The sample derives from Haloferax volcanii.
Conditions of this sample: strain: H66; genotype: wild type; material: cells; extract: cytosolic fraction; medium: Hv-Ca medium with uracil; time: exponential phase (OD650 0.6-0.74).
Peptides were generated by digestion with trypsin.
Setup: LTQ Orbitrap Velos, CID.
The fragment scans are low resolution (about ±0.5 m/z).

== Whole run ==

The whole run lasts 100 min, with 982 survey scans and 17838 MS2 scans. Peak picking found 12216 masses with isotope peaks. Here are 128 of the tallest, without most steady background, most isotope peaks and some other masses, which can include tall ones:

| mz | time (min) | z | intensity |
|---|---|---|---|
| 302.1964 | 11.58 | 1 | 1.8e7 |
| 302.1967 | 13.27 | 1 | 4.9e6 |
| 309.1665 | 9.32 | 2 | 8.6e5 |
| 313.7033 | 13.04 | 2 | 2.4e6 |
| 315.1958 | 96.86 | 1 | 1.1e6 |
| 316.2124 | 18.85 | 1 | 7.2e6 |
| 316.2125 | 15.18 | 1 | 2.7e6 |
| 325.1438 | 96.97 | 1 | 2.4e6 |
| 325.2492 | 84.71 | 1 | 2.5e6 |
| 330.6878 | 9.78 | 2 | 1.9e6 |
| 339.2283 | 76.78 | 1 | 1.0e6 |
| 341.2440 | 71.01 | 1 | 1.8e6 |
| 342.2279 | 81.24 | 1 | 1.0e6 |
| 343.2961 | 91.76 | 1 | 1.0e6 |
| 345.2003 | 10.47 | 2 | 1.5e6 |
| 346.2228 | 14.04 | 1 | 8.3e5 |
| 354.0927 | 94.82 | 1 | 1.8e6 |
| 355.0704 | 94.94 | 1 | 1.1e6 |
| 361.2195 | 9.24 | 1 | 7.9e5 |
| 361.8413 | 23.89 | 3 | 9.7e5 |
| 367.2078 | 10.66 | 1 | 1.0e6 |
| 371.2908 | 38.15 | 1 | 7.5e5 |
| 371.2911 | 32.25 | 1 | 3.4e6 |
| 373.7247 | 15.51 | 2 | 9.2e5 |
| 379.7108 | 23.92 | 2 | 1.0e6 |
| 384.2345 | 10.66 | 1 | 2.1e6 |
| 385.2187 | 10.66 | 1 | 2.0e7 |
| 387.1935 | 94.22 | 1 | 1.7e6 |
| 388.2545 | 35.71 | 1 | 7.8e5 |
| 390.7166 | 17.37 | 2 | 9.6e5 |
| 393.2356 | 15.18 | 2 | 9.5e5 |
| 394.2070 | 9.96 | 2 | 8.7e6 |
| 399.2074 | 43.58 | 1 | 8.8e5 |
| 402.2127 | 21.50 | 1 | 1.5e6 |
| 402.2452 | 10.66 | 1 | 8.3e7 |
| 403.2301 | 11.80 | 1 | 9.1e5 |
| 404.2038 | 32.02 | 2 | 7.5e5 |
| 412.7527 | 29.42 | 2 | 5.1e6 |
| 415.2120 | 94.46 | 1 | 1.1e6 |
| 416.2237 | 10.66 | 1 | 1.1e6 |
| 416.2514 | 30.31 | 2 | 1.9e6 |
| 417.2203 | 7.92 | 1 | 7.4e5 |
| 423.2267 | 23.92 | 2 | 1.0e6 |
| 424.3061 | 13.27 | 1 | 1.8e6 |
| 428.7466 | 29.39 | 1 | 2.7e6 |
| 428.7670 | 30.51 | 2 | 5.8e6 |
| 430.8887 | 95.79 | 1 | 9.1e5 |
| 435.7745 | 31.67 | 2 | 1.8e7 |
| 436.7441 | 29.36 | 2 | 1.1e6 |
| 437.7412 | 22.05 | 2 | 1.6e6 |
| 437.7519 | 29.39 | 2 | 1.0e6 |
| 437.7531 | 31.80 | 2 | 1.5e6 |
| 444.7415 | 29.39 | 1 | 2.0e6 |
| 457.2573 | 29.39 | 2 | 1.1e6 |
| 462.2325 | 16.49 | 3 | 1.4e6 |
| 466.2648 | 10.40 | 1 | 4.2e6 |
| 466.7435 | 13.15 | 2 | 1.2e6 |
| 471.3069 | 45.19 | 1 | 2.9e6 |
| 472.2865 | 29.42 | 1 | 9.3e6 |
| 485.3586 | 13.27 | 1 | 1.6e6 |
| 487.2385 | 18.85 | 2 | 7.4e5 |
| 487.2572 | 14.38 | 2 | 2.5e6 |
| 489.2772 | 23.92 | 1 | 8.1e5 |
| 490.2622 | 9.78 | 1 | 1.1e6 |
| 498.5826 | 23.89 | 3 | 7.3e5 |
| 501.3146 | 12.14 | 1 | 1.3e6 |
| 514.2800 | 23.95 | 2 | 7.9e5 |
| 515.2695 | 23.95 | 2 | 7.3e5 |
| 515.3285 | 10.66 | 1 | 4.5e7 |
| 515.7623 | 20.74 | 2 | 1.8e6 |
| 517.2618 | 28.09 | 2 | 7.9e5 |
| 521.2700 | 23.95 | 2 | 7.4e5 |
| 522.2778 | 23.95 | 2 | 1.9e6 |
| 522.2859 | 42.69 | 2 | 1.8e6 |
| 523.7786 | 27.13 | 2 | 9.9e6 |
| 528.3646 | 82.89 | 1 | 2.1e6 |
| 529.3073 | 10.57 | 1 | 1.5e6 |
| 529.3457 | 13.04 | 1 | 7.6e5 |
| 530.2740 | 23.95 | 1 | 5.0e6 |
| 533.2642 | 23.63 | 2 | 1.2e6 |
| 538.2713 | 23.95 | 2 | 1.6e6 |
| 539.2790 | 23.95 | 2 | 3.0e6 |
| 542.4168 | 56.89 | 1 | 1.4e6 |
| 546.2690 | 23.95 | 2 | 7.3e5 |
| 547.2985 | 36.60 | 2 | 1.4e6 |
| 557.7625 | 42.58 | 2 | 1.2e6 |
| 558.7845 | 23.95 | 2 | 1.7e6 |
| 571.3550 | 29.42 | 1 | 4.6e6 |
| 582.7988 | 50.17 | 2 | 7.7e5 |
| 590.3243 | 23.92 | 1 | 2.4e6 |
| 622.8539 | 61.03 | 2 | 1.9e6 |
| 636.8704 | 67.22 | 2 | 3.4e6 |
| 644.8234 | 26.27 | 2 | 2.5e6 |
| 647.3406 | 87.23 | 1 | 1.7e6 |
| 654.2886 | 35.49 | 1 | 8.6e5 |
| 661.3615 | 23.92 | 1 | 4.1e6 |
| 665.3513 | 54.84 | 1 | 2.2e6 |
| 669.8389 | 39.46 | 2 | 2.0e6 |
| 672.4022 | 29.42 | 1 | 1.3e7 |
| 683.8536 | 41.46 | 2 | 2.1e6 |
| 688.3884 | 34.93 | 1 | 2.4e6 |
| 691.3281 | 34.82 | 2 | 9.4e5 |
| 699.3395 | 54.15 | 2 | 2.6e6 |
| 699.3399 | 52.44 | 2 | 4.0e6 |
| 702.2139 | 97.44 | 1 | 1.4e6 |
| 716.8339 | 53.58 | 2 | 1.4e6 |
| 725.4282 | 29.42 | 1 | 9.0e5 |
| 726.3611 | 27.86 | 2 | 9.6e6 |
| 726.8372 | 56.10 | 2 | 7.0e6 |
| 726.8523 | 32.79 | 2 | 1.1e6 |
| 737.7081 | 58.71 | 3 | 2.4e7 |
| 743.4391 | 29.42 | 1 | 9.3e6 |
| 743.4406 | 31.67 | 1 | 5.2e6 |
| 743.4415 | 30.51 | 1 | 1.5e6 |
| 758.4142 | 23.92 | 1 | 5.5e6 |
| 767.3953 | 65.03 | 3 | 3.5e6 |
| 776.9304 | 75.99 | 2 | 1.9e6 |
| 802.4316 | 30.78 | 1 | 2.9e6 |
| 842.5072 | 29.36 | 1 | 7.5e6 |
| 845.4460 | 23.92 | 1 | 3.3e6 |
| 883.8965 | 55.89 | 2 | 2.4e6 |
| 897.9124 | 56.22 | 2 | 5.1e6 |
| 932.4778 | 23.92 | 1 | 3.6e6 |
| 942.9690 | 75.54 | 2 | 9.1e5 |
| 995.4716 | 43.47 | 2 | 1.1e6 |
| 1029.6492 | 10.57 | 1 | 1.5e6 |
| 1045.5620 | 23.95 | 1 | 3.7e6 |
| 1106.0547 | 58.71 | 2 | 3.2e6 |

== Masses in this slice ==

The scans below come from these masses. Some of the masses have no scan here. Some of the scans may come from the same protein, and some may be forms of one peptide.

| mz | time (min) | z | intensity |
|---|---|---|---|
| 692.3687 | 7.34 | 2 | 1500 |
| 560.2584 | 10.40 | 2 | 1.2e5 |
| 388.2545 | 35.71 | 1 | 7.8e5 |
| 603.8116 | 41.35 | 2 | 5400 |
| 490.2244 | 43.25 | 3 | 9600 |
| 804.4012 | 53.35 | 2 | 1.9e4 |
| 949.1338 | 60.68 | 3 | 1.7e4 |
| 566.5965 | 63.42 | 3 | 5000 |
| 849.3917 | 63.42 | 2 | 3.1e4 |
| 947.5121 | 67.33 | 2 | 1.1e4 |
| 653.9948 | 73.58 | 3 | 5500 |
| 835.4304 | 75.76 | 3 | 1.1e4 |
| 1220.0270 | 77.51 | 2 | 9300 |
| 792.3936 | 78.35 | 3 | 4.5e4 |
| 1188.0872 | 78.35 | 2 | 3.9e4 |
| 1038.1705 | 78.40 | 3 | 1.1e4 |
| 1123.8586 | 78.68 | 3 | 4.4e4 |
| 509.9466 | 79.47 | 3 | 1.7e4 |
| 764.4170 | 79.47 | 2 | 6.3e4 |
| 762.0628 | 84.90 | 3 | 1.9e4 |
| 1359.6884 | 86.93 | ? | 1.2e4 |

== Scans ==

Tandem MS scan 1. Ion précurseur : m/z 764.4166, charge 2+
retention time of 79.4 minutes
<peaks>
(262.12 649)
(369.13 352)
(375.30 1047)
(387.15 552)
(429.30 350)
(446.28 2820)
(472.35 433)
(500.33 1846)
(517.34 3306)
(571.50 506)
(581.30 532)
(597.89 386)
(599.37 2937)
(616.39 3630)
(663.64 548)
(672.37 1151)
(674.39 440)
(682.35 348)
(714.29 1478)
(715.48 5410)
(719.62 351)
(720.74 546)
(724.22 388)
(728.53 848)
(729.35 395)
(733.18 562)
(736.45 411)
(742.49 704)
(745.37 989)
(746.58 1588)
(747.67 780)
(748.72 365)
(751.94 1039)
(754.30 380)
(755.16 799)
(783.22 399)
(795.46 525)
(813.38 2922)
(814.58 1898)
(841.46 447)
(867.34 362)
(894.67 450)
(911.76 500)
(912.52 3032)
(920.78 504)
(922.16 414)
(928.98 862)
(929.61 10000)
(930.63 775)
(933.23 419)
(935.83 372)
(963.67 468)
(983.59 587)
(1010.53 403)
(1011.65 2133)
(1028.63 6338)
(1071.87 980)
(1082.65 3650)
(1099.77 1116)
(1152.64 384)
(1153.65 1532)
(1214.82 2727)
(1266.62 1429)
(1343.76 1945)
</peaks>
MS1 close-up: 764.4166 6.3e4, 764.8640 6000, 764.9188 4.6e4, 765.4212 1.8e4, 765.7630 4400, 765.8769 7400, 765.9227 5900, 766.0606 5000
Marked peaks: 262.12 (y2) | 375.30 (y3) | 446.28 (y4) | 517.34 (y5) | 616.39 (y6) | 715.48 (y7) | 814.58 (y8) | 929.61 (y9) | 1028.63 (y10) | 1099.77 (y11) | 1214.82 (y12) | 1343.76 (y13) | 672.37 (y13^2) | 500.33 (b5) | 599.37 (b6) | 714.29 (b7) | 813.38 (b8) | 912.52 (b9) | 1082.65 (b11) | 1153.65 (b12) | 1266.62 (b13) | 581.30 (b6-H2O) | 795.46 (b8-H2O) | 472.35 (a5) | 571.50 (a6) | 983.59 (a10) | 1011.65 (b10 or y10-NH3) | 930.63 (y9 isotope)
Best match: AIEDAVDVVVAAIDK
Confidence: 99%
Protein: Thermosome subunit 3 (cct3, Q9HHA2)

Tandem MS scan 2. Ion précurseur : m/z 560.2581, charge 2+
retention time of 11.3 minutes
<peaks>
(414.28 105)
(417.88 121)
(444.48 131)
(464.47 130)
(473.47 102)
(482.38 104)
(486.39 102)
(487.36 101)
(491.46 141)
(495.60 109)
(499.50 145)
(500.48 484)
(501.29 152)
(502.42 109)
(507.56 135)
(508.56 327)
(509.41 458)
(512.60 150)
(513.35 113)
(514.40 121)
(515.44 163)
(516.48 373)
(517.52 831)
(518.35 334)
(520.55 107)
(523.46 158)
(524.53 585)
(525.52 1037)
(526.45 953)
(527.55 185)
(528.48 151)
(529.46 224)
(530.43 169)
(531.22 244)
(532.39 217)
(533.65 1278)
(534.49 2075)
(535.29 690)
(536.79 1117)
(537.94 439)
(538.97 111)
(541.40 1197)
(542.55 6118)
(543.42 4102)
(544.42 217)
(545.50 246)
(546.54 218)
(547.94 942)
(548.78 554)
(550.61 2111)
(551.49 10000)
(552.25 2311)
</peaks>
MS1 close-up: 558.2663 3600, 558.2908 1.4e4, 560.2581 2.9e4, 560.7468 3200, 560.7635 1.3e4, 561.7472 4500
Marked peaks: -
Best match: not identified

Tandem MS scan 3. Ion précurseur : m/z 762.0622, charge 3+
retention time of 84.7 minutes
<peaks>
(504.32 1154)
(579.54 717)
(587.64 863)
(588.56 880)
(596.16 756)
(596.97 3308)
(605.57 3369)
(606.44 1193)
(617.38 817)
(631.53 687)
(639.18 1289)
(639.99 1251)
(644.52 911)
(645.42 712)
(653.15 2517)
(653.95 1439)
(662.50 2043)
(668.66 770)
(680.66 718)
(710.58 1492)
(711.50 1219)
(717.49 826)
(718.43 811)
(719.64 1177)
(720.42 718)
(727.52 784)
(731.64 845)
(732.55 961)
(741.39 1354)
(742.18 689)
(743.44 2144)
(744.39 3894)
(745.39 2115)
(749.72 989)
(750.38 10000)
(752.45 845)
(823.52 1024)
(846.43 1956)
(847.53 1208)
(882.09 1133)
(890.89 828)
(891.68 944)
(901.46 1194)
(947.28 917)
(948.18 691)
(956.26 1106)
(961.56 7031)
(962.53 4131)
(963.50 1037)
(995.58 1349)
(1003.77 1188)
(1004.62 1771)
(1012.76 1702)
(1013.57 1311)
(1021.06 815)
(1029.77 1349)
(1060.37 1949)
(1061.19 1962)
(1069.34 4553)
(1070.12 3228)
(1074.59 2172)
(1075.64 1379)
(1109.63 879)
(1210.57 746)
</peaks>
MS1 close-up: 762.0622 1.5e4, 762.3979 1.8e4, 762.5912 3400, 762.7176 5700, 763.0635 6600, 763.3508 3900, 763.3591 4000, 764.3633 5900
Marked peaks: -
Best match: no peptide assigned

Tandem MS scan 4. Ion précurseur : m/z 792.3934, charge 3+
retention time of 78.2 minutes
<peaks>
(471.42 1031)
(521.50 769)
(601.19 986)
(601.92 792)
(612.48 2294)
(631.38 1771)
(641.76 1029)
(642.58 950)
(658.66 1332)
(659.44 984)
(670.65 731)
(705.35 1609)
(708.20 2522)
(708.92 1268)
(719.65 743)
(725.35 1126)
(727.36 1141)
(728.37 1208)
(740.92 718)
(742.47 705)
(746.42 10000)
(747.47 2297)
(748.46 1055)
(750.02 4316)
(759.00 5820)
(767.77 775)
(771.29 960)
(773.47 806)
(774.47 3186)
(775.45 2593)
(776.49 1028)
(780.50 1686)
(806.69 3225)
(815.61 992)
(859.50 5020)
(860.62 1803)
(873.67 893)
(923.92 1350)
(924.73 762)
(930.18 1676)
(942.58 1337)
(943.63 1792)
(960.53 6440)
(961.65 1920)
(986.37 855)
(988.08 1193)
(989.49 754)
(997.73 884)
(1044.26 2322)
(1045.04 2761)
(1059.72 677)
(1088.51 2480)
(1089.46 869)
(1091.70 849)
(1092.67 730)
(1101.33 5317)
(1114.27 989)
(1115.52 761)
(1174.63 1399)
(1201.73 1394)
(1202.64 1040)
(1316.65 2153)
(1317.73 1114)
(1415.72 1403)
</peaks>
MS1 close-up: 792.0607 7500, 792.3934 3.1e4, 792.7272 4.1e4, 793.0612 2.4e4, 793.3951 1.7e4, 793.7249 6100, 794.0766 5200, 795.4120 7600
Marked peaks: 631.38 (y5) | 746.42 (y6) | 859.50 (y7) | 960.53 (y8) | 1059.72 (y9) | 1174.63 (y10) | 767.77 (y13^2) | 612.48 (b6) | 727.36 (b7) | 989.49 (b9) | 1088.51 (b10) | 1201.73 (b11) | 1316.65 (b12) | 1415.72 (b13) | 759.00 (b14^2) | 815.61 (b15^2) | 988.08 (b18^2) | 1101.33 (b20^2) | 728.37 (y6-H2O) | 750.02 (b14-H2O^2) | 806.69 (b15-H2O^2) | 747.47 (y6 isotope) | 860.62 (y7 isotope) | 961.65 (y8 isotope) | 1089.46 (b10 isotope) | 1202.64 (b11 isotope) | 1317.73 (b12 isotope)
Best match: IAQDAIDDM[+15.9949]VLDVTLDDDLLR
Confidence: 99%
Protein: Thermosome subunit 3 (cct3, Q9HHA2)

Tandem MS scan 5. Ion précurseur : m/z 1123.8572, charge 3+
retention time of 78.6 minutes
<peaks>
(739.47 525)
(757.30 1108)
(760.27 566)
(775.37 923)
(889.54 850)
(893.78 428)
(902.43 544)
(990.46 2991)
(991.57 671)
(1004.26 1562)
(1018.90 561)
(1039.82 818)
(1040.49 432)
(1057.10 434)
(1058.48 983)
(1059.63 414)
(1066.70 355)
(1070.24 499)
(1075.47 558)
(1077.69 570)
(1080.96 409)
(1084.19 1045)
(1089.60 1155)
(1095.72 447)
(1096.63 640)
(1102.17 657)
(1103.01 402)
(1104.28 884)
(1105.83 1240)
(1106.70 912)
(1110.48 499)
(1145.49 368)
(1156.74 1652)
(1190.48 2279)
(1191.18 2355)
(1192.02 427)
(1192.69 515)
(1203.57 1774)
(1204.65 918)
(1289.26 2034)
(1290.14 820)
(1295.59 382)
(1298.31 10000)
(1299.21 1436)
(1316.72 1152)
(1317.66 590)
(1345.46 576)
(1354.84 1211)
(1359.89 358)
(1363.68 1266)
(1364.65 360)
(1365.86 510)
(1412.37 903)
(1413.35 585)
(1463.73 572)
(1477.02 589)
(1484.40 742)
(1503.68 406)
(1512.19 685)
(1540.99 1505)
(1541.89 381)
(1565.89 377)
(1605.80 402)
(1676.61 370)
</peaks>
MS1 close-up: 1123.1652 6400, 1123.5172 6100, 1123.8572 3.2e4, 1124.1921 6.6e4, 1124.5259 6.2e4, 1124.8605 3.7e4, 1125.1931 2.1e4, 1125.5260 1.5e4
Marked peaks: 889.54 (y7) | 990.46 (y8) | 1089.60 (y9) | 1203.57 (y10) | 1316.72 (y11) | 1463.73 (y12) | 1004.26 (y17^2) | 1039.82 (y18^2) | 1156.74 (y20^2) | 1298.31 (y23^2) | 1354.84 (y24^2) | 1412.37 (y25^2) | 1512.19 (y27^2) | 775.37 (b8) | 1058.48 (b11) | 1145.49 (b12) | 1363.68 (b14) | 1084.19 (b21^2) | 1190.48 (b23^2) | 1484.40 (b28^2) | 1540.99 (b29^2) | 1104.28 (y19-H2O^2) | 1289.26 (y23-H2O^2) | 757.30 (b8-H2O) | 1040.49 (b11-H2O) | 991.57 (y8 isotope) | 1059.63 (b11 isotope) | 1204.65 (y10 isotope) | 1317.66 (y11 isotope) | 1364.65 (b14 isotope)
Best match: SSATAEDLPDASFAGQQETFLNVTEEDLLDR
Confidence: 99%
Protein: Phosphoenolpyruvate synthase (ppsA, A0A558G8R4)

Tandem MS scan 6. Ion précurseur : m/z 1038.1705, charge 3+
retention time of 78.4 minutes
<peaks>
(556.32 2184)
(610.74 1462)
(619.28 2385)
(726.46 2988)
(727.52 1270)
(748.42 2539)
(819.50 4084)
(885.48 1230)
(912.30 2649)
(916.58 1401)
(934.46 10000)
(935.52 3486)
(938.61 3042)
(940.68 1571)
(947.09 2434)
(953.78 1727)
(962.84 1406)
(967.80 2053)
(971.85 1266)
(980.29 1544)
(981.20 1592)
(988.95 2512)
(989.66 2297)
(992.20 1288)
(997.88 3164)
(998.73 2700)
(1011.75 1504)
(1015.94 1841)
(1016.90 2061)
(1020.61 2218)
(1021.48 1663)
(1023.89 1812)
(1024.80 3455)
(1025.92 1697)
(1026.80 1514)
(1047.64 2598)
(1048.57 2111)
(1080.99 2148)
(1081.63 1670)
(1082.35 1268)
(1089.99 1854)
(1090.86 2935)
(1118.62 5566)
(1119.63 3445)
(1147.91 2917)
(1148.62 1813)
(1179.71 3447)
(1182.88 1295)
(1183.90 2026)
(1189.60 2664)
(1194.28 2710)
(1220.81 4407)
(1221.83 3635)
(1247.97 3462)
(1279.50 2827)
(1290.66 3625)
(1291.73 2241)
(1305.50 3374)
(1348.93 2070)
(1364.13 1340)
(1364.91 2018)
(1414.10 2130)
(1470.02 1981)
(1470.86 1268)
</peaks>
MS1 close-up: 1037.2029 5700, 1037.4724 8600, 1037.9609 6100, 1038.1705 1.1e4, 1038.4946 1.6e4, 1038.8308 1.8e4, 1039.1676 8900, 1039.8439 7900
Marked peaks: 619.28 (y5) | 748.42 (y6) | 819.50 (y7) | 934.46 (y8) | 1047.64 (y9) | 1118.62 (y10) | 1189.60 (y11) | 1290.66 (y12) | 967.80 (y18^2) | 1179.71 (b10) | 912.30 (b16^2) | 962.84 (b17^2) | 997.88 (b18^2) | 1147.91 (b21^2) | 1247.97 (b23^2) | 1305.50 (b24^2) | 1348.93 (b25^2) | 1470.02 (b27^2) | 935.52 (y8 isotope) | 1119.63 (y10 isotope) | 1291.73 (y12 isotope)
Best match: KSEVDTEYNITSVDQLTAAIDAEDSELR
Confidence: 90%
Protein: Thermosome subunit 3 (cct3, Q9HHA2)

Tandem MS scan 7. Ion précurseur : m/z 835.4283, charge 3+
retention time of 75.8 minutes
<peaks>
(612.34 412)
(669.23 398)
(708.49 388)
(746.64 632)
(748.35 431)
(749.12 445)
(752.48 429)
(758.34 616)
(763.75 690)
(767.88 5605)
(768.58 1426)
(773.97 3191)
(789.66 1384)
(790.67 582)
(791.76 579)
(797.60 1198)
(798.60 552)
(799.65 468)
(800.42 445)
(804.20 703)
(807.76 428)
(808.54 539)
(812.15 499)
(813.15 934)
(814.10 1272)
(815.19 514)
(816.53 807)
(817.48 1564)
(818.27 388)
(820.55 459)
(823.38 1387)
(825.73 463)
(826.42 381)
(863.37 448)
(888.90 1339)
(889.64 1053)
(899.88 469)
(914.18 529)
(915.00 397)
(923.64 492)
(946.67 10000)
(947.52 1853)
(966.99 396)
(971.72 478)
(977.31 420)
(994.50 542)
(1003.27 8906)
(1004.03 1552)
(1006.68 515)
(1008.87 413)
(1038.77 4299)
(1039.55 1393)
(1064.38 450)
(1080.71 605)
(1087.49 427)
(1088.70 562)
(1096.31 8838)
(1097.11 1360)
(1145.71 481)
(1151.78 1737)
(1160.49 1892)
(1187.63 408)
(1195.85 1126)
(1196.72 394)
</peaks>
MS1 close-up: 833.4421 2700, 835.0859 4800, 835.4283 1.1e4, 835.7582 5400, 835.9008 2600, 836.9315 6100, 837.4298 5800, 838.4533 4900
Marked peaks: 1187.63 (y10) | 888.90 (y15^2) | 946.67 (y16^2) | 1003.27 (y17^2) | 1038.77 (y18^2) | 1096.31 (y19^2) | 1160.49 (y20^2) | 773.97 (y20^3) | 1195.85 (y21^2) | 797.60 (y21^3) | 612.34 (b6)
Best match: IAQDAIDDM[+15.9949]VLDVTLDDDLLRK with an M+1 precursor
Confidence: 90%
Protein: Thermosome subunit 3 (cct3, Q9HHA2)

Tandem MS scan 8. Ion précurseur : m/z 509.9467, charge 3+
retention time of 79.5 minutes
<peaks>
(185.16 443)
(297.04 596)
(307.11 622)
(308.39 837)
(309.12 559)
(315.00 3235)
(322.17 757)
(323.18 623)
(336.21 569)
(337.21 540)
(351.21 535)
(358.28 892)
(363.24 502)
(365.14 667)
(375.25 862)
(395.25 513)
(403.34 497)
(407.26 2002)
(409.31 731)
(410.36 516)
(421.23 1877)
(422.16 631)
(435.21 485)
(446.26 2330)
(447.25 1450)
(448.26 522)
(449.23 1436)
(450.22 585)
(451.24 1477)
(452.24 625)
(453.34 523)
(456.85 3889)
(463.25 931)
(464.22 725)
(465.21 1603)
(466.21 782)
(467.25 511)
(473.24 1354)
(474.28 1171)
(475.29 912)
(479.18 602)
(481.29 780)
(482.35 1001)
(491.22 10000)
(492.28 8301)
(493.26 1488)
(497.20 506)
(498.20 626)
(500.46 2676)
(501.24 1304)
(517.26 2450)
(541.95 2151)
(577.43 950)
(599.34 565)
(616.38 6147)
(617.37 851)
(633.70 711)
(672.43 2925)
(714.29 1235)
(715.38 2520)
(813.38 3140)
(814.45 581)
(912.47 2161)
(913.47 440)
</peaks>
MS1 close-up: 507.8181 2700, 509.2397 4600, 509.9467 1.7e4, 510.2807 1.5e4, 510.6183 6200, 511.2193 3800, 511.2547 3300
Same neutral mass as scan 1, in a different charge state and at about the same time. Recurring here: scan 1's b8, b9, y3, y4, y5, y6, y7 and y13^2.
Marked peaks: 375.25 (y3) | 446.26 (y4) | 517.26 (y5) | 616.38 (y6) | 715.38 (y7) | 465.21 (y9^2) | 672.43 (y13^2) | 185.16 (b2) | 714.29 (b7) | 813.38 (b8) | 407.26 (b8^2) | 912.47 (b9) | 456.85 (b9^2) | 541.95 (b11^2) | 577.43 (b12^2) | 617.37 (y6 isotope) | 913.47 (b9 isotope)
Best match: AIEDAVDVVVAAIDK
Confidence: 99%
Protein: Thermosome subunit 3 (cct3, Q9HHA2)

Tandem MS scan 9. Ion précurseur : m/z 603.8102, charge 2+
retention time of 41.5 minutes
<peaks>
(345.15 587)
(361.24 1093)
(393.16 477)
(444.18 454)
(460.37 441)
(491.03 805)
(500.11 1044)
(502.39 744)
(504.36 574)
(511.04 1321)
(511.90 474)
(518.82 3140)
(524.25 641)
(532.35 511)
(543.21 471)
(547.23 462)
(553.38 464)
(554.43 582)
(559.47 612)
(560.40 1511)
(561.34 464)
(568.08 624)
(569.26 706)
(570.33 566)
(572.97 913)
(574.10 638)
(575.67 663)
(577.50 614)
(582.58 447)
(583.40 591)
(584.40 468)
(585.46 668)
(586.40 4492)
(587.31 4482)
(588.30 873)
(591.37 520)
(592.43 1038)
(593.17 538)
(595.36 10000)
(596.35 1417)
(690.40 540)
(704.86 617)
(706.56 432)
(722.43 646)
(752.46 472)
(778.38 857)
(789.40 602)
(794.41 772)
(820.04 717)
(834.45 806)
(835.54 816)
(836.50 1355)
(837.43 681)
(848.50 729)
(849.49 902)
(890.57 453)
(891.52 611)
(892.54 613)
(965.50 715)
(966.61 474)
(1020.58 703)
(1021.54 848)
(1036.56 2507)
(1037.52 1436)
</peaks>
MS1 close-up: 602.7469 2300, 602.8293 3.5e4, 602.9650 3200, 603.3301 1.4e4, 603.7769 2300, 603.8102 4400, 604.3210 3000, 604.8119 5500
Marked peaks: 444.18 (y4) | 591.37 (y5) | 834.45 (y8) | 1020.58 (y10) | 511.04 (y10^2) | 560.40 (y11^2)
Best match: SVGEGDAFVAVR
Confidence: 98%
Protein: Phosphoenolpyruvate synthase (ppsA, A0A558G8R4)

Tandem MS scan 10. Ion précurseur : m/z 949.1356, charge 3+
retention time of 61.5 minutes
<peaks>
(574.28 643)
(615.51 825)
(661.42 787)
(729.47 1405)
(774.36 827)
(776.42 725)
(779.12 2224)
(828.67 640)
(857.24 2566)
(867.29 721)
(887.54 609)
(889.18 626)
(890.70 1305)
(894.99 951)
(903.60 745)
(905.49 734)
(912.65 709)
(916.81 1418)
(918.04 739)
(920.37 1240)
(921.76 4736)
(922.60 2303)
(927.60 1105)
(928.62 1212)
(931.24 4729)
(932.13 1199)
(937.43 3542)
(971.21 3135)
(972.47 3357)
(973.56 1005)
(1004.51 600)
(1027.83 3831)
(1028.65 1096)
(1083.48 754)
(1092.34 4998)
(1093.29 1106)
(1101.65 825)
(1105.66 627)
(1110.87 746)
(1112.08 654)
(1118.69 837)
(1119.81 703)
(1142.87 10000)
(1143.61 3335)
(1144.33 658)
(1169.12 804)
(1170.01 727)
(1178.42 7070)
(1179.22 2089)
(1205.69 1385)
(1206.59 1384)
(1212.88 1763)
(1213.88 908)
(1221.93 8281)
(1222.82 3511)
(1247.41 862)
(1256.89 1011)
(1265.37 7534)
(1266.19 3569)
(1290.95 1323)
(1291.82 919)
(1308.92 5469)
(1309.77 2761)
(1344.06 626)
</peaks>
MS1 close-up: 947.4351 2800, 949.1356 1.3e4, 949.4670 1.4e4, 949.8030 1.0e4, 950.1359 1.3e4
Marked peaks: 776.42 (y6) | 972.47 (y8) | 1101.65 (y9) | 615.51 (y10^2) | 729.47 (y12^2) | 779.12 (y13^2) | 828.67 (y14^2) | 857.24 (y15^2) | 921.76 (y16^2) | 971.21 (y17^2) | 1027.83 (y18^2) | 1092.34 (y19^2) | 1142.87 (y20^2) | 1178.42 (y21^2) | 1221.93 (y22^2) | 1265.37 (y23^2) | 1308.92 (y24^2) | 1344.06 (y25^2) | 905.49 (b10) | 1004.51 (b11) | 937.43 (b19^2) | 912.65 (y16-H2O^2) | 1169.12 (y21-H2O^2) | 774.36 (b9-H2O) | 887.54 (b10-H2O) | 928.62 (b19-H2O^2) | 973.56 (y8 isotope)
Best match: TGASSSATELVEGVVLDKEPVNENM[+15.9949]PR
Confidence: 99%
Protein: Thermosome subunit 3 (cct3, Q9HHA2)

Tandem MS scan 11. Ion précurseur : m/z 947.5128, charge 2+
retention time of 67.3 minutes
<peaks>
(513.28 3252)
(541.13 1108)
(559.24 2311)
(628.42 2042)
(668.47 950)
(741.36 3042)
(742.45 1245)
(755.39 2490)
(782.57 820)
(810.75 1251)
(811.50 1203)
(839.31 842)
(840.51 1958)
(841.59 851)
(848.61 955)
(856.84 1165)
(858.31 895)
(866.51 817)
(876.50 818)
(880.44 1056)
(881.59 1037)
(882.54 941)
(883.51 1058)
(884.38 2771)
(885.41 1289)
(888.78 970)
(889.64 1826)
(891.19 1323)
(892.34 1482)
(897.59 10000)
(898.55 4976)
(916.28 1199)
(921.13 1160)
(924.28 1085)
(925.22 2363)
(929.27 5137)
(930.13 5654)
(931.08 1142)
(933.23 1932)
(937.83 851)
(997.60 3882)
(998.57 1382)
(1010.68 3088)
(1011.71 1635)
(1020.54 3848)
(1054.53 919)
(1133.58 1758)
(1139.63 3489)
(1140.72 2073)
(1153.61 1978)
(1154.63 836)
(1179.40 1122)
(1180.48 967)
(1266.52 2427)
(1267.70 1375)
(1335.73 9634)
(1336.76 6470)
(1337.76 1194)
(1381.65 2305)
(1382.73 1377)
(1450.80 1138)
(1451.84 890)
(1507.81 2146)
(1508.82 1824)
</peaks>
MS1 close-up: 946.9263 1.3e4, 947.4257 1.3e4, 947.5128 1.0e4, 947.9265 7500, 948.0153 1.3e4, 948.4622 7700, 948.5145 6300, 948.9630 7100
Marked peaks: 513.28 (y5) | 628.42 (y6) | 741.36 (y7) | 840.51 (y8) | 897.59 (y9) | 1010.68 (y10) | 1139.63 (y11) | 1335.73 (y13) | 668.47 (y13^2) | 1450.80 (y14) | 1507.81 (y15) | 559.24 (b6) | 755.39 (b8) | 884.38 (b9) | 997.60 (b10) | 1054.53 (b11) | 1153.61 (b12) | 1266.52 (b13) | 1381.65 (b14) | 541.13 (b6-H2O) | 742.45 (y7 isotope) | 841.59 (y8 isotope) | 885.41 (b9 isotope) | 898.55 (y9 isotope) | 998.57 (b10 isotope) | 1011.71 (y10 isotope) | 1140.72 (y11 isotope) | 1154.63 (b12 isotope) | 1267.70 (b13 isotope) | 1336.76 (y13 isotope) | 1382.73 (b14 isotope) | 1451.84 (y14 isotope) | 1508.82 (y15 isotope)
Best match: SGEIGDPVELGVIDPVAVK
Confidence: 99%
Protein: Thermosome subunit 3 (cct3, Q9HHA2)

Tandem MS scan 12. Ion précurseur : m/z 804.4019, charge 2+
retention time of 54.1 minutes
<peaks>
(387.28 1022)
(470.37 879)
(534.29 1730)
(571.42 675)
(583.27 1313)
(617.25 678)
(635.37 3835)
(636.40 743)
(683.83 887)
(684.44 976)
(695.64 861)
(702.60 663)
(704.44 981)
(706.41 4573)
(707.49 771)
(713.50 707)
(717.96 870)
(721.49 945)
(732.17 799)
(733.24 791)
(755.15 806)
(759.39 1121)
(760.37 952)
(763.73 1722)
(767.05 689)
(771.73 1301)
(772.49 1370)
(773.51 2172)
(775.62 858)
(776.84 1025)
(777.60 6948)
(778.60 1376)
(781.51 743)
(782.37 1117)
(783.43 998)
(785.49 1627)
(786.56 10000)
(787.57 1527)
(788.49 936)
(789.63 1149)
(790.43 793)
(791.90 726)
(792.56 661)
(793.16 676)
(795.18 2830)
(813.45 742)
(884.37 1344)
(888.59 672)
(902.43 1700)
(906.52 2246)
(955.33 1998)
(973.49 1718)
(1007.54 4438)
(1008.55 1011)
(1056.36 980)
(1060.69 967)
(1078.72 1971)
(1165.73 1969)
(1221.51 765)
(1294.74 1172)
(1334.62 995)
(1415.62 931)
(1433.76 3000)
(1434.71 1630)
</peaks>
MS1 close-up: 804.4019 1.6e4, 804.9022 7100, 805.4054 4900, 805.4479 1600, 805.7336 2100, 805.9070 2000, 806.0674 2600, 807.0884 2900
Marked peaks: 387.28 (y3) | 534.29 (y4) | 635.37 (y5) | 706.41 (y6) | 777.60 (y7) | 906.52 (y8) | 1007.54 (y9) | 1078.72 (y10) | 1165.73 (y11) | 1294.74 (y12) | 704.44 (y13^2) | 902.43 (b9) | 973.49 (b10) | 1221.51 (b12) | 1334.62 (b13) | 1433.76 (b14) | 617.25 (y5-H2O) | 888.59 (y8-H2O) | 583.27 (b6-H2O) | 684.44 (b7-H2O) | 813.45 (b8-H2O) | 884.37 (b9-H2O) | 1415.62 (b14-H2O) | 636.40 (y5 isotope) | 707.49 (y6 isotope) | 778.60 (y7 isotope) | 1008.55 (y9 isotope) | 1434.71 (b14 isotope)
Best match: EAIESATEAATM[+15.9949]IVR
Confidence: 99%
Protein: Thermosome subunit 3 (cct3, Q9HHA2)

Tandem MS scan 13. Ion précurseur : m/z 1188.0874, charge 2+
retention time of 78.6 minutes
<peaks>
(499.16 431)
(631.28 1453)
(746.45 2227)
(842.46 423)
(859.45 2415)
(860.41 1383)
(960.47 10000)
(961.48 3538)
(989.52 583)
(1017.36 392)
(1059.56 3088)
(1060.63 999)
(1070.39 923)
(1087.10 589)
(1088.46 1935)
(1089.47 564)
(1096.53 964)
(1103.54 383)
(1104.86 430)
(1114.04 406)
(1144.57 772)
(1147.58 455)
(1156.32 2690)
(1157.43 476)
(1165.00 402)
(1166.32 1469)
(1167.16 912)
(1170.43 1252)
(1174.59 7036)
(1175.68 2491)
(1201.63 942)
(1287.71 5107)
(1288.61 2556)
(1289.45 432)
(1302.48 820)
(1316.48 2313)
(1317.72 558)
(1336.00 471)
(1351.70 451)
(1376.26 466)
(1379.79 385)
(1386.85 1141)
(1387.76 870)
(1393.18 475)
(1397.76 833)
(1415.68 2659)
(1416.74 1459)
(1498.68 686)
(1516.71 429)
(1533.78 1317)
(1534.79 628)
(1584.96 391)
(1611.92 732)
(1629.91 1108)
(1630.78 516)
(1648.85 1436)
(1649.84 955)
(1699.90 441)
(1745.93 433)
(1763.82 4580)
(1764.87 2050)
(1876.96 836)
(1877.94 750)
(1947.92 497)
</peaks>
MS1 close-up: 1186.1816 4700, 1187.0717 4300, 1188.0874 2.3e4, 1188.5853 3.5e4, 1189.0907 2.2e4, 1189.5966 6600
Same neutral mass as scan 4, in a different charge state and at about the same time. Shared peaks include scan 4's b12, b13, y5, y6, y7, y8, y9 and y10.
Marked peaks: 631.28 (y5) | 746.45 (y6) | 859.45 (y7) | 960.47 (y8) | 1059.56 (y9) | 1174.59 (y10) | 1287.71 (y11) | 1386.85 (y12) | 1533.78 (y13) | 1648.85 (y14) | 1763.82 (y15) | 1876.96 (y16) | 1947.92 (y17) | 499.16 (b5) | 989.52 (b9) | 1088.46 (b10) | 1201.63 (b11) | 1316.48 (b12) | 1415.68 (b13) | 1629.91 (b15) | 1745.93 (y15-H2O) | 1087.10 (y19-H2O^2) | 1070.39 (b10-H2O) | 1397.76 (b13-H2O) | 1498.68 (b14-H2O) | 1611.92 (b15-H2O) | 860.41 (y7 isotope) | 961.48 (y8 isotope) | 1060.63 (y9 isotope) | 1089.47 (b10 isotope) | 1175.68 (y10 isotope) | 1288.61 (y11 isotope) | 1387.76 (y12 isotope) | 1416.74 (b13 isotope) | 1534.79 (y13 isotope) | 1649.84 (y14 isotope) | 1764.87 (y15 isotope) | 1877.94 (y16 isotope)
Best match: IAQDAIDDM[+15.9949]VLDVTLDDDLLR
Confidence: 99%
Protein: Thermosome subunit 3 (cct3, Q9HHA2)

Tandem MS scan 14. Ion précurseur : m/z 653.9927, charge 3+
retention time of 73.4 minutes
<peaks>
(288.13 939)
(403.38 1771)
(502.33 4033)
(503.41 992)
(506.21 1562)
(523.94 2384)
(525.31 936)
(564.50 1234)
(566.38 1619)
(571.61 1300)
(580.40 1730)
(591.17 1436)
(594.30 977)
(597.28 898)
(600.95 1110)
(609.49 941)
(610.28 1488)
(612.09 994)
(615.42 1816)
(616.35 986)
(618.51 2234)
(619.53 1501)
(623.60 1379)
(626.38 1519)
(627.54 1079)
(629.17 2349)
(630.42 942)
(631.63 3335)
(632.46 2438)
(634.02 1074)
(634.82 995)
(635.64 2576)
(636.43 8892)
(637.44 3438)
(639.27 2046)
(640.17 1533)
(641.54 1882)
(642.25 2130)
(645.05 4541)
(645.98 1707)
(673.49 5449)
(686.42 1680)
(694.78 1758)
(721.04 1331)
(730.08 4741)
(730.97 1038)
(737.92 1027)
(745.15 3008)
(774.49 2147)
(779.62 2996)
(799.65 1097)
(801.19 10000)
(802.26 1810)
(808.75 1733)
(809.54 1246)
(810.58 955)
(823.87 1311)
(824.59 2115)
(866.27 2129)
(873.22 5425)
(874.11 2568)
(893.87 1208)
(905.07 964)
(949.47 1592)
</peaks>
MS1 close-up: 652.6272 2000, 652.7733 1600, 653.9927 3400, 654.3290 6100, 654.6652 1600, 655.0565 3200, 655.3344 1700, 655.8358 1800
Marked peaks: 288.13 (y2) | 403.38 (y3) | 502.33 (y4) | 615.42 (y5) | 686.42 (y6) | 801.19 (y7) | 873.22 (y16^2) | 949.47 (b9) | 523.94 (b10^2) | 580.40 (b11^2) | 673.49 (b13^2) | 730.08 (b14^2) | 779.62 (b15^2) | 503.41 (y4 isotope) | 802.26 (y7 isotope)
Best match: TLAENTGM[+15.9949]DPIDALVDLR
Confidence: 99%
Protein: Thermosome subunit 3 (cct3, Q9HHA2)

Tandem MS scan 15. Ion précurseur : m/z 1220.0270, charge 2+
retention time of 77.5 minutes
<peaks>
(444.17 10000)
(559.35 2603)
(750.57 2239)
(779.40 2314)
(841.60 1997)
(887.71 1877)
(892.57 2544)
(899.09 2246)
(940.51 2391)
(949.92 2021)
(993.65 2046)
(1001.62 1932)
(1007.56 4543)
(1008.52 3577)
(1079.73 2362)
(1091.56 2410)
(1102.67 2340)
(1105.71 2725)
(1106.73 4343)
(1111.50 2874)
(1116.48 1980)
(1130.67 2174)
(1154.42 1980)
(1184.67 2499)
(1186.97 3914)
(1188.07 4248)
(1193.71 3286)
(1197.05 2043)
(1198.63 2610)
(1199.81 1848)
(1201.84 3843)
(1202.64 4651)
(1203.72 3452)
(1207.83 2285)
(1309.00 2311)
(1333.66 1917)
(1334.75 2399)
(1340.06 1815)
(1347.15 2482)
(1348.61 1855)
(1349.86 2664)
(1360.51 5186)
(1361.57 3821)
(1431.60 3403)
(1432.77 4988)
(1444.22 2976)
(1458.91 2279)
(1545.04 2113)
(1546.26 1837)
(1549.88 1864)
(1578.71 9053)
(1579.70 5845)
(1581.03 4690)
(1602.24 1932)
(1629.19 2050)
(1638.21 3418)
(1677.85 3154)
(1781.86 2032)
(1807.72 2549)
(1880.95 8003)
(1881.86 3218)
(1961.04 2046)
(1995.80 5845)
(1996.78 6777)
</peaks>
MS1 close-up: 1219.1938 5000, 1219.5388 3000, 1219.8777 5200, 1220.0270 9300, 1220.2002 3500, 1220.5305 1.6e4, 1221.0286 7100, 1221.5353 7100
Marked peaks: 444.17 (y4) | 559.35 (y5) | 1001.62 (y9) | 1116.48 (y10) | 1360.51 (y12) | 1431.60 (y13) | 1578.71 (y14) | 1677.85 (y15) | 1079.73 (b10) | 1781.86 (b16) | 1880.95 (b17) | 1995.80 (b18) | 1361.57 (y12 isotope) | 1579.70 (y14 isotope) | 1881.86 (b17 isotope) | 1996.78 (b18 isotope)
Best match: EFDAAVEVFAEDDDDIVDPGDR
Confidence: 90%
Protein: Leucine--tRNA ligase (leuS, A0A8T5CLN3)

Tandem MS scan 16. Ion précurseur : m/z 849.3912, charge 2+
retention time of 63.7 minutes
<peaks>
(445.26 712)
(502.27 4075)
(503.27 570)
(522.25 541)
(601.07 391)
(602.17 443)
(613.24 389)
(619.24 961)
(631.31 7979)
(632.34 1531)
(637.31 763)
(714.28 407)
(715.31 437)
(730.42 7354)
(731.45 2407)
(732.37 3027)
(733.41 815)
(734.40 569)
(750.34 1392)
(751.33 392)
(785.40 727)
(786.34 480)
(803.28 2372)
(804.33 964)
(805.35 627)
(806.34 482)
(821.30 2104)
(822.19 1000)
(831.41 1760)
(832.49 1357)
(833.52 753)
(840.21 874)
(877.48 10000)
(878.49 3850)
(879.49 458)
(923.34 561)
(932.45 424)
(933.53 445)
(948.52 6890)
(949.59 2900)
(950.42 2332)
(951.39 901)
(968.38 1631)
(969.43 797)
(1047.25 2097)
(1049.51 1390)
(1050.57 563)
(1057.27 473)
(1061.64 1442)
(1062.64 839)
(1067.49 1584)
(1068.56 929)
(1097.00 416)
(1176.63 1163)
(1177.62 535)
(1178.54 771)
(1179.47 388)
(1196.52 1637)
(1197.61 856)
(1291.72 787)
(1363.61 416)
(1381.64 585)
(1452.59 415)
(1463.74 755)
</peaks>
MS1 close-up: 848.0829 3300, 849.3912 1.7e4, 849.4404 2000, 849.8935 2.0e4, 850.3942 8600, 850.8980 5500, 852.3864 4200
Marked peaks: 445.26 (y5) | 502.27 (y6) | 631.31 (y7) | 730.42 (y8) | 877.48 (y9) | 948.52 (y10) | 1061.64 (y11) | 1176.63 (y12) | 1291.72 (y13) | 1463.74 (y15) | 522.25 (b5) | 637.31 (b6) | 750.34 (b7) | 821.30 (b8) | 968.38 (b9) | 1067.49 (b10) | 1196.52 (b11) | 1381.64 (b14) | 1452.59 (b15) | 613.24 (y7-H2O) | 619.24 (b6-H2O) | 803.28 (b8-H2O) | 1049.51 (b10-H2O) | 1178.54 (b11-H2O) | 1363.61 (b14-H2O) | 732.37 (y15^2 or b7-H2O) | 840.21 (parent-H2O^2) | 503.27 (y6 isotope) | 632.34 (y7 isotope) | 731.45 (y8 isotope) | 751.33 (b7 isotope) | 804.33 (b8-H2O isotope) | 822.19 (b8 isotope) | 878.49 (y9 isotope) | 949.59 (y10 isotope) | 969.43 (b9 isotope) | 1050.57 (b10-H2O isotope) | 1062.64 (y11 isotope) | 1068.56 (b10 isotope) | 1177.62 (y12 isotope) | 1179.47 (b11-H2O isotope) | 1197.61 (b11 isotope)
Best match: SFGDDDLAFVEGGAAAR
Confidence: 99%
Protein: Thermosome subunit 3 (cct3, Q9HHA2)

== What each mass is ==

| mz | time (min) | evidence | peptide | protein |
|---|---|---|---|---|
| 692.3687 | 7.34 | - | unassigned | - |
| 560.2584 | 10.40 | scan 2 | unassigned | - |
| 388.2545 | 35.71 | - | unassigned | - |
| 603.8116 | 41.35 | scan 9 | SVGEGDAFVAVR | ppsA |
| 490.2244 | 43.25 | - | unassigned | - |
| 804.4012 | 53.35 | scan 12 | EAIESATEAATM[+15.9949]IVR | cct3 |
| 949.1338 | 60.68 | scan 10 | TGASSSATELVEGVVLDKEPVNENM[+15.9949]PR | cct3 |
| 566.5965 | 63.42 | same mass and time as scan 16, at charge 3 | SFGDDDLAFVEGGAAAR | cct3 |
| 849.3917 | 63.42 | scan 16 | SFGDDDLAFVEGGAAAR | cct3 |
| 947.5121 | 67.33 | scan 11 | SGEIGDPVELGVIDPVAVK | cct3 |
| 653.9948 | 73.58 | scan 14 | TLAENTGM[+15.9949]DPIDALVDLR | cct3 |
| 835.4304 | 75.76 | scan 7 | IAQDAIDDM[+15.9949]VLDVTLDDDLLRK with an M+1 precursor | cct3 |
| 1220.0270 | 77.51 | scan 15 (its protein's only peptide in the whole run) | EFDAAVEVFAEDDDDIVDPGDR | leuS (rests on one peptide) |
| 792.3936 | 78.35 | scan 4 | IAQDAIDDM[+15.9949]VLDVTLDDDLLR | cct3 |
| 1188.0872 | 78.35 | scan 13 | IAQDAIDDM[+15.9949]VLDVTLDDDLLR | cct3 |
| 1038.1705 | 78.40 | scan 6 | KSEVDTEYNITSVDQLTAAIDAEDSELR | cct3 |
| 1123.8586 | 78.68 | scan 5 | SSATAEDLPDASFAGQQETFLNVTEEDLLDR | ppsA |
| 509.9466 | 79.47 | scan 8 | AIEDAVDVVVAAIDK | cct3 |
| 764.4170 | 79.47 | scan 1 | AIEDAVDVVVAAIDK | cct3 |
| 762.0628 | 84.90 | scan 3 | unassigned | - |
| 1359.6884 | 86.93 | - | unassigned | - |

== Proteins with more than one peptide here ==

- Scans 1, 4, 6, 7, 8, 10, 11, 12, 13, 14 and 16: 9 peptides of Thermosome subunit 3 (cct3, Q9HHA2). These scans cover residues 134-155, 204-230, 248-275, 352-368, 388-402, 448-465, 482-500 and 502-516 of its 524 residues.
- Scans 5 and 9: 2 peptides of Phosphoenolpyruvate synthase (ppsA, A0A558G8R4). These scans cover residues 102-144 of its 761 residues.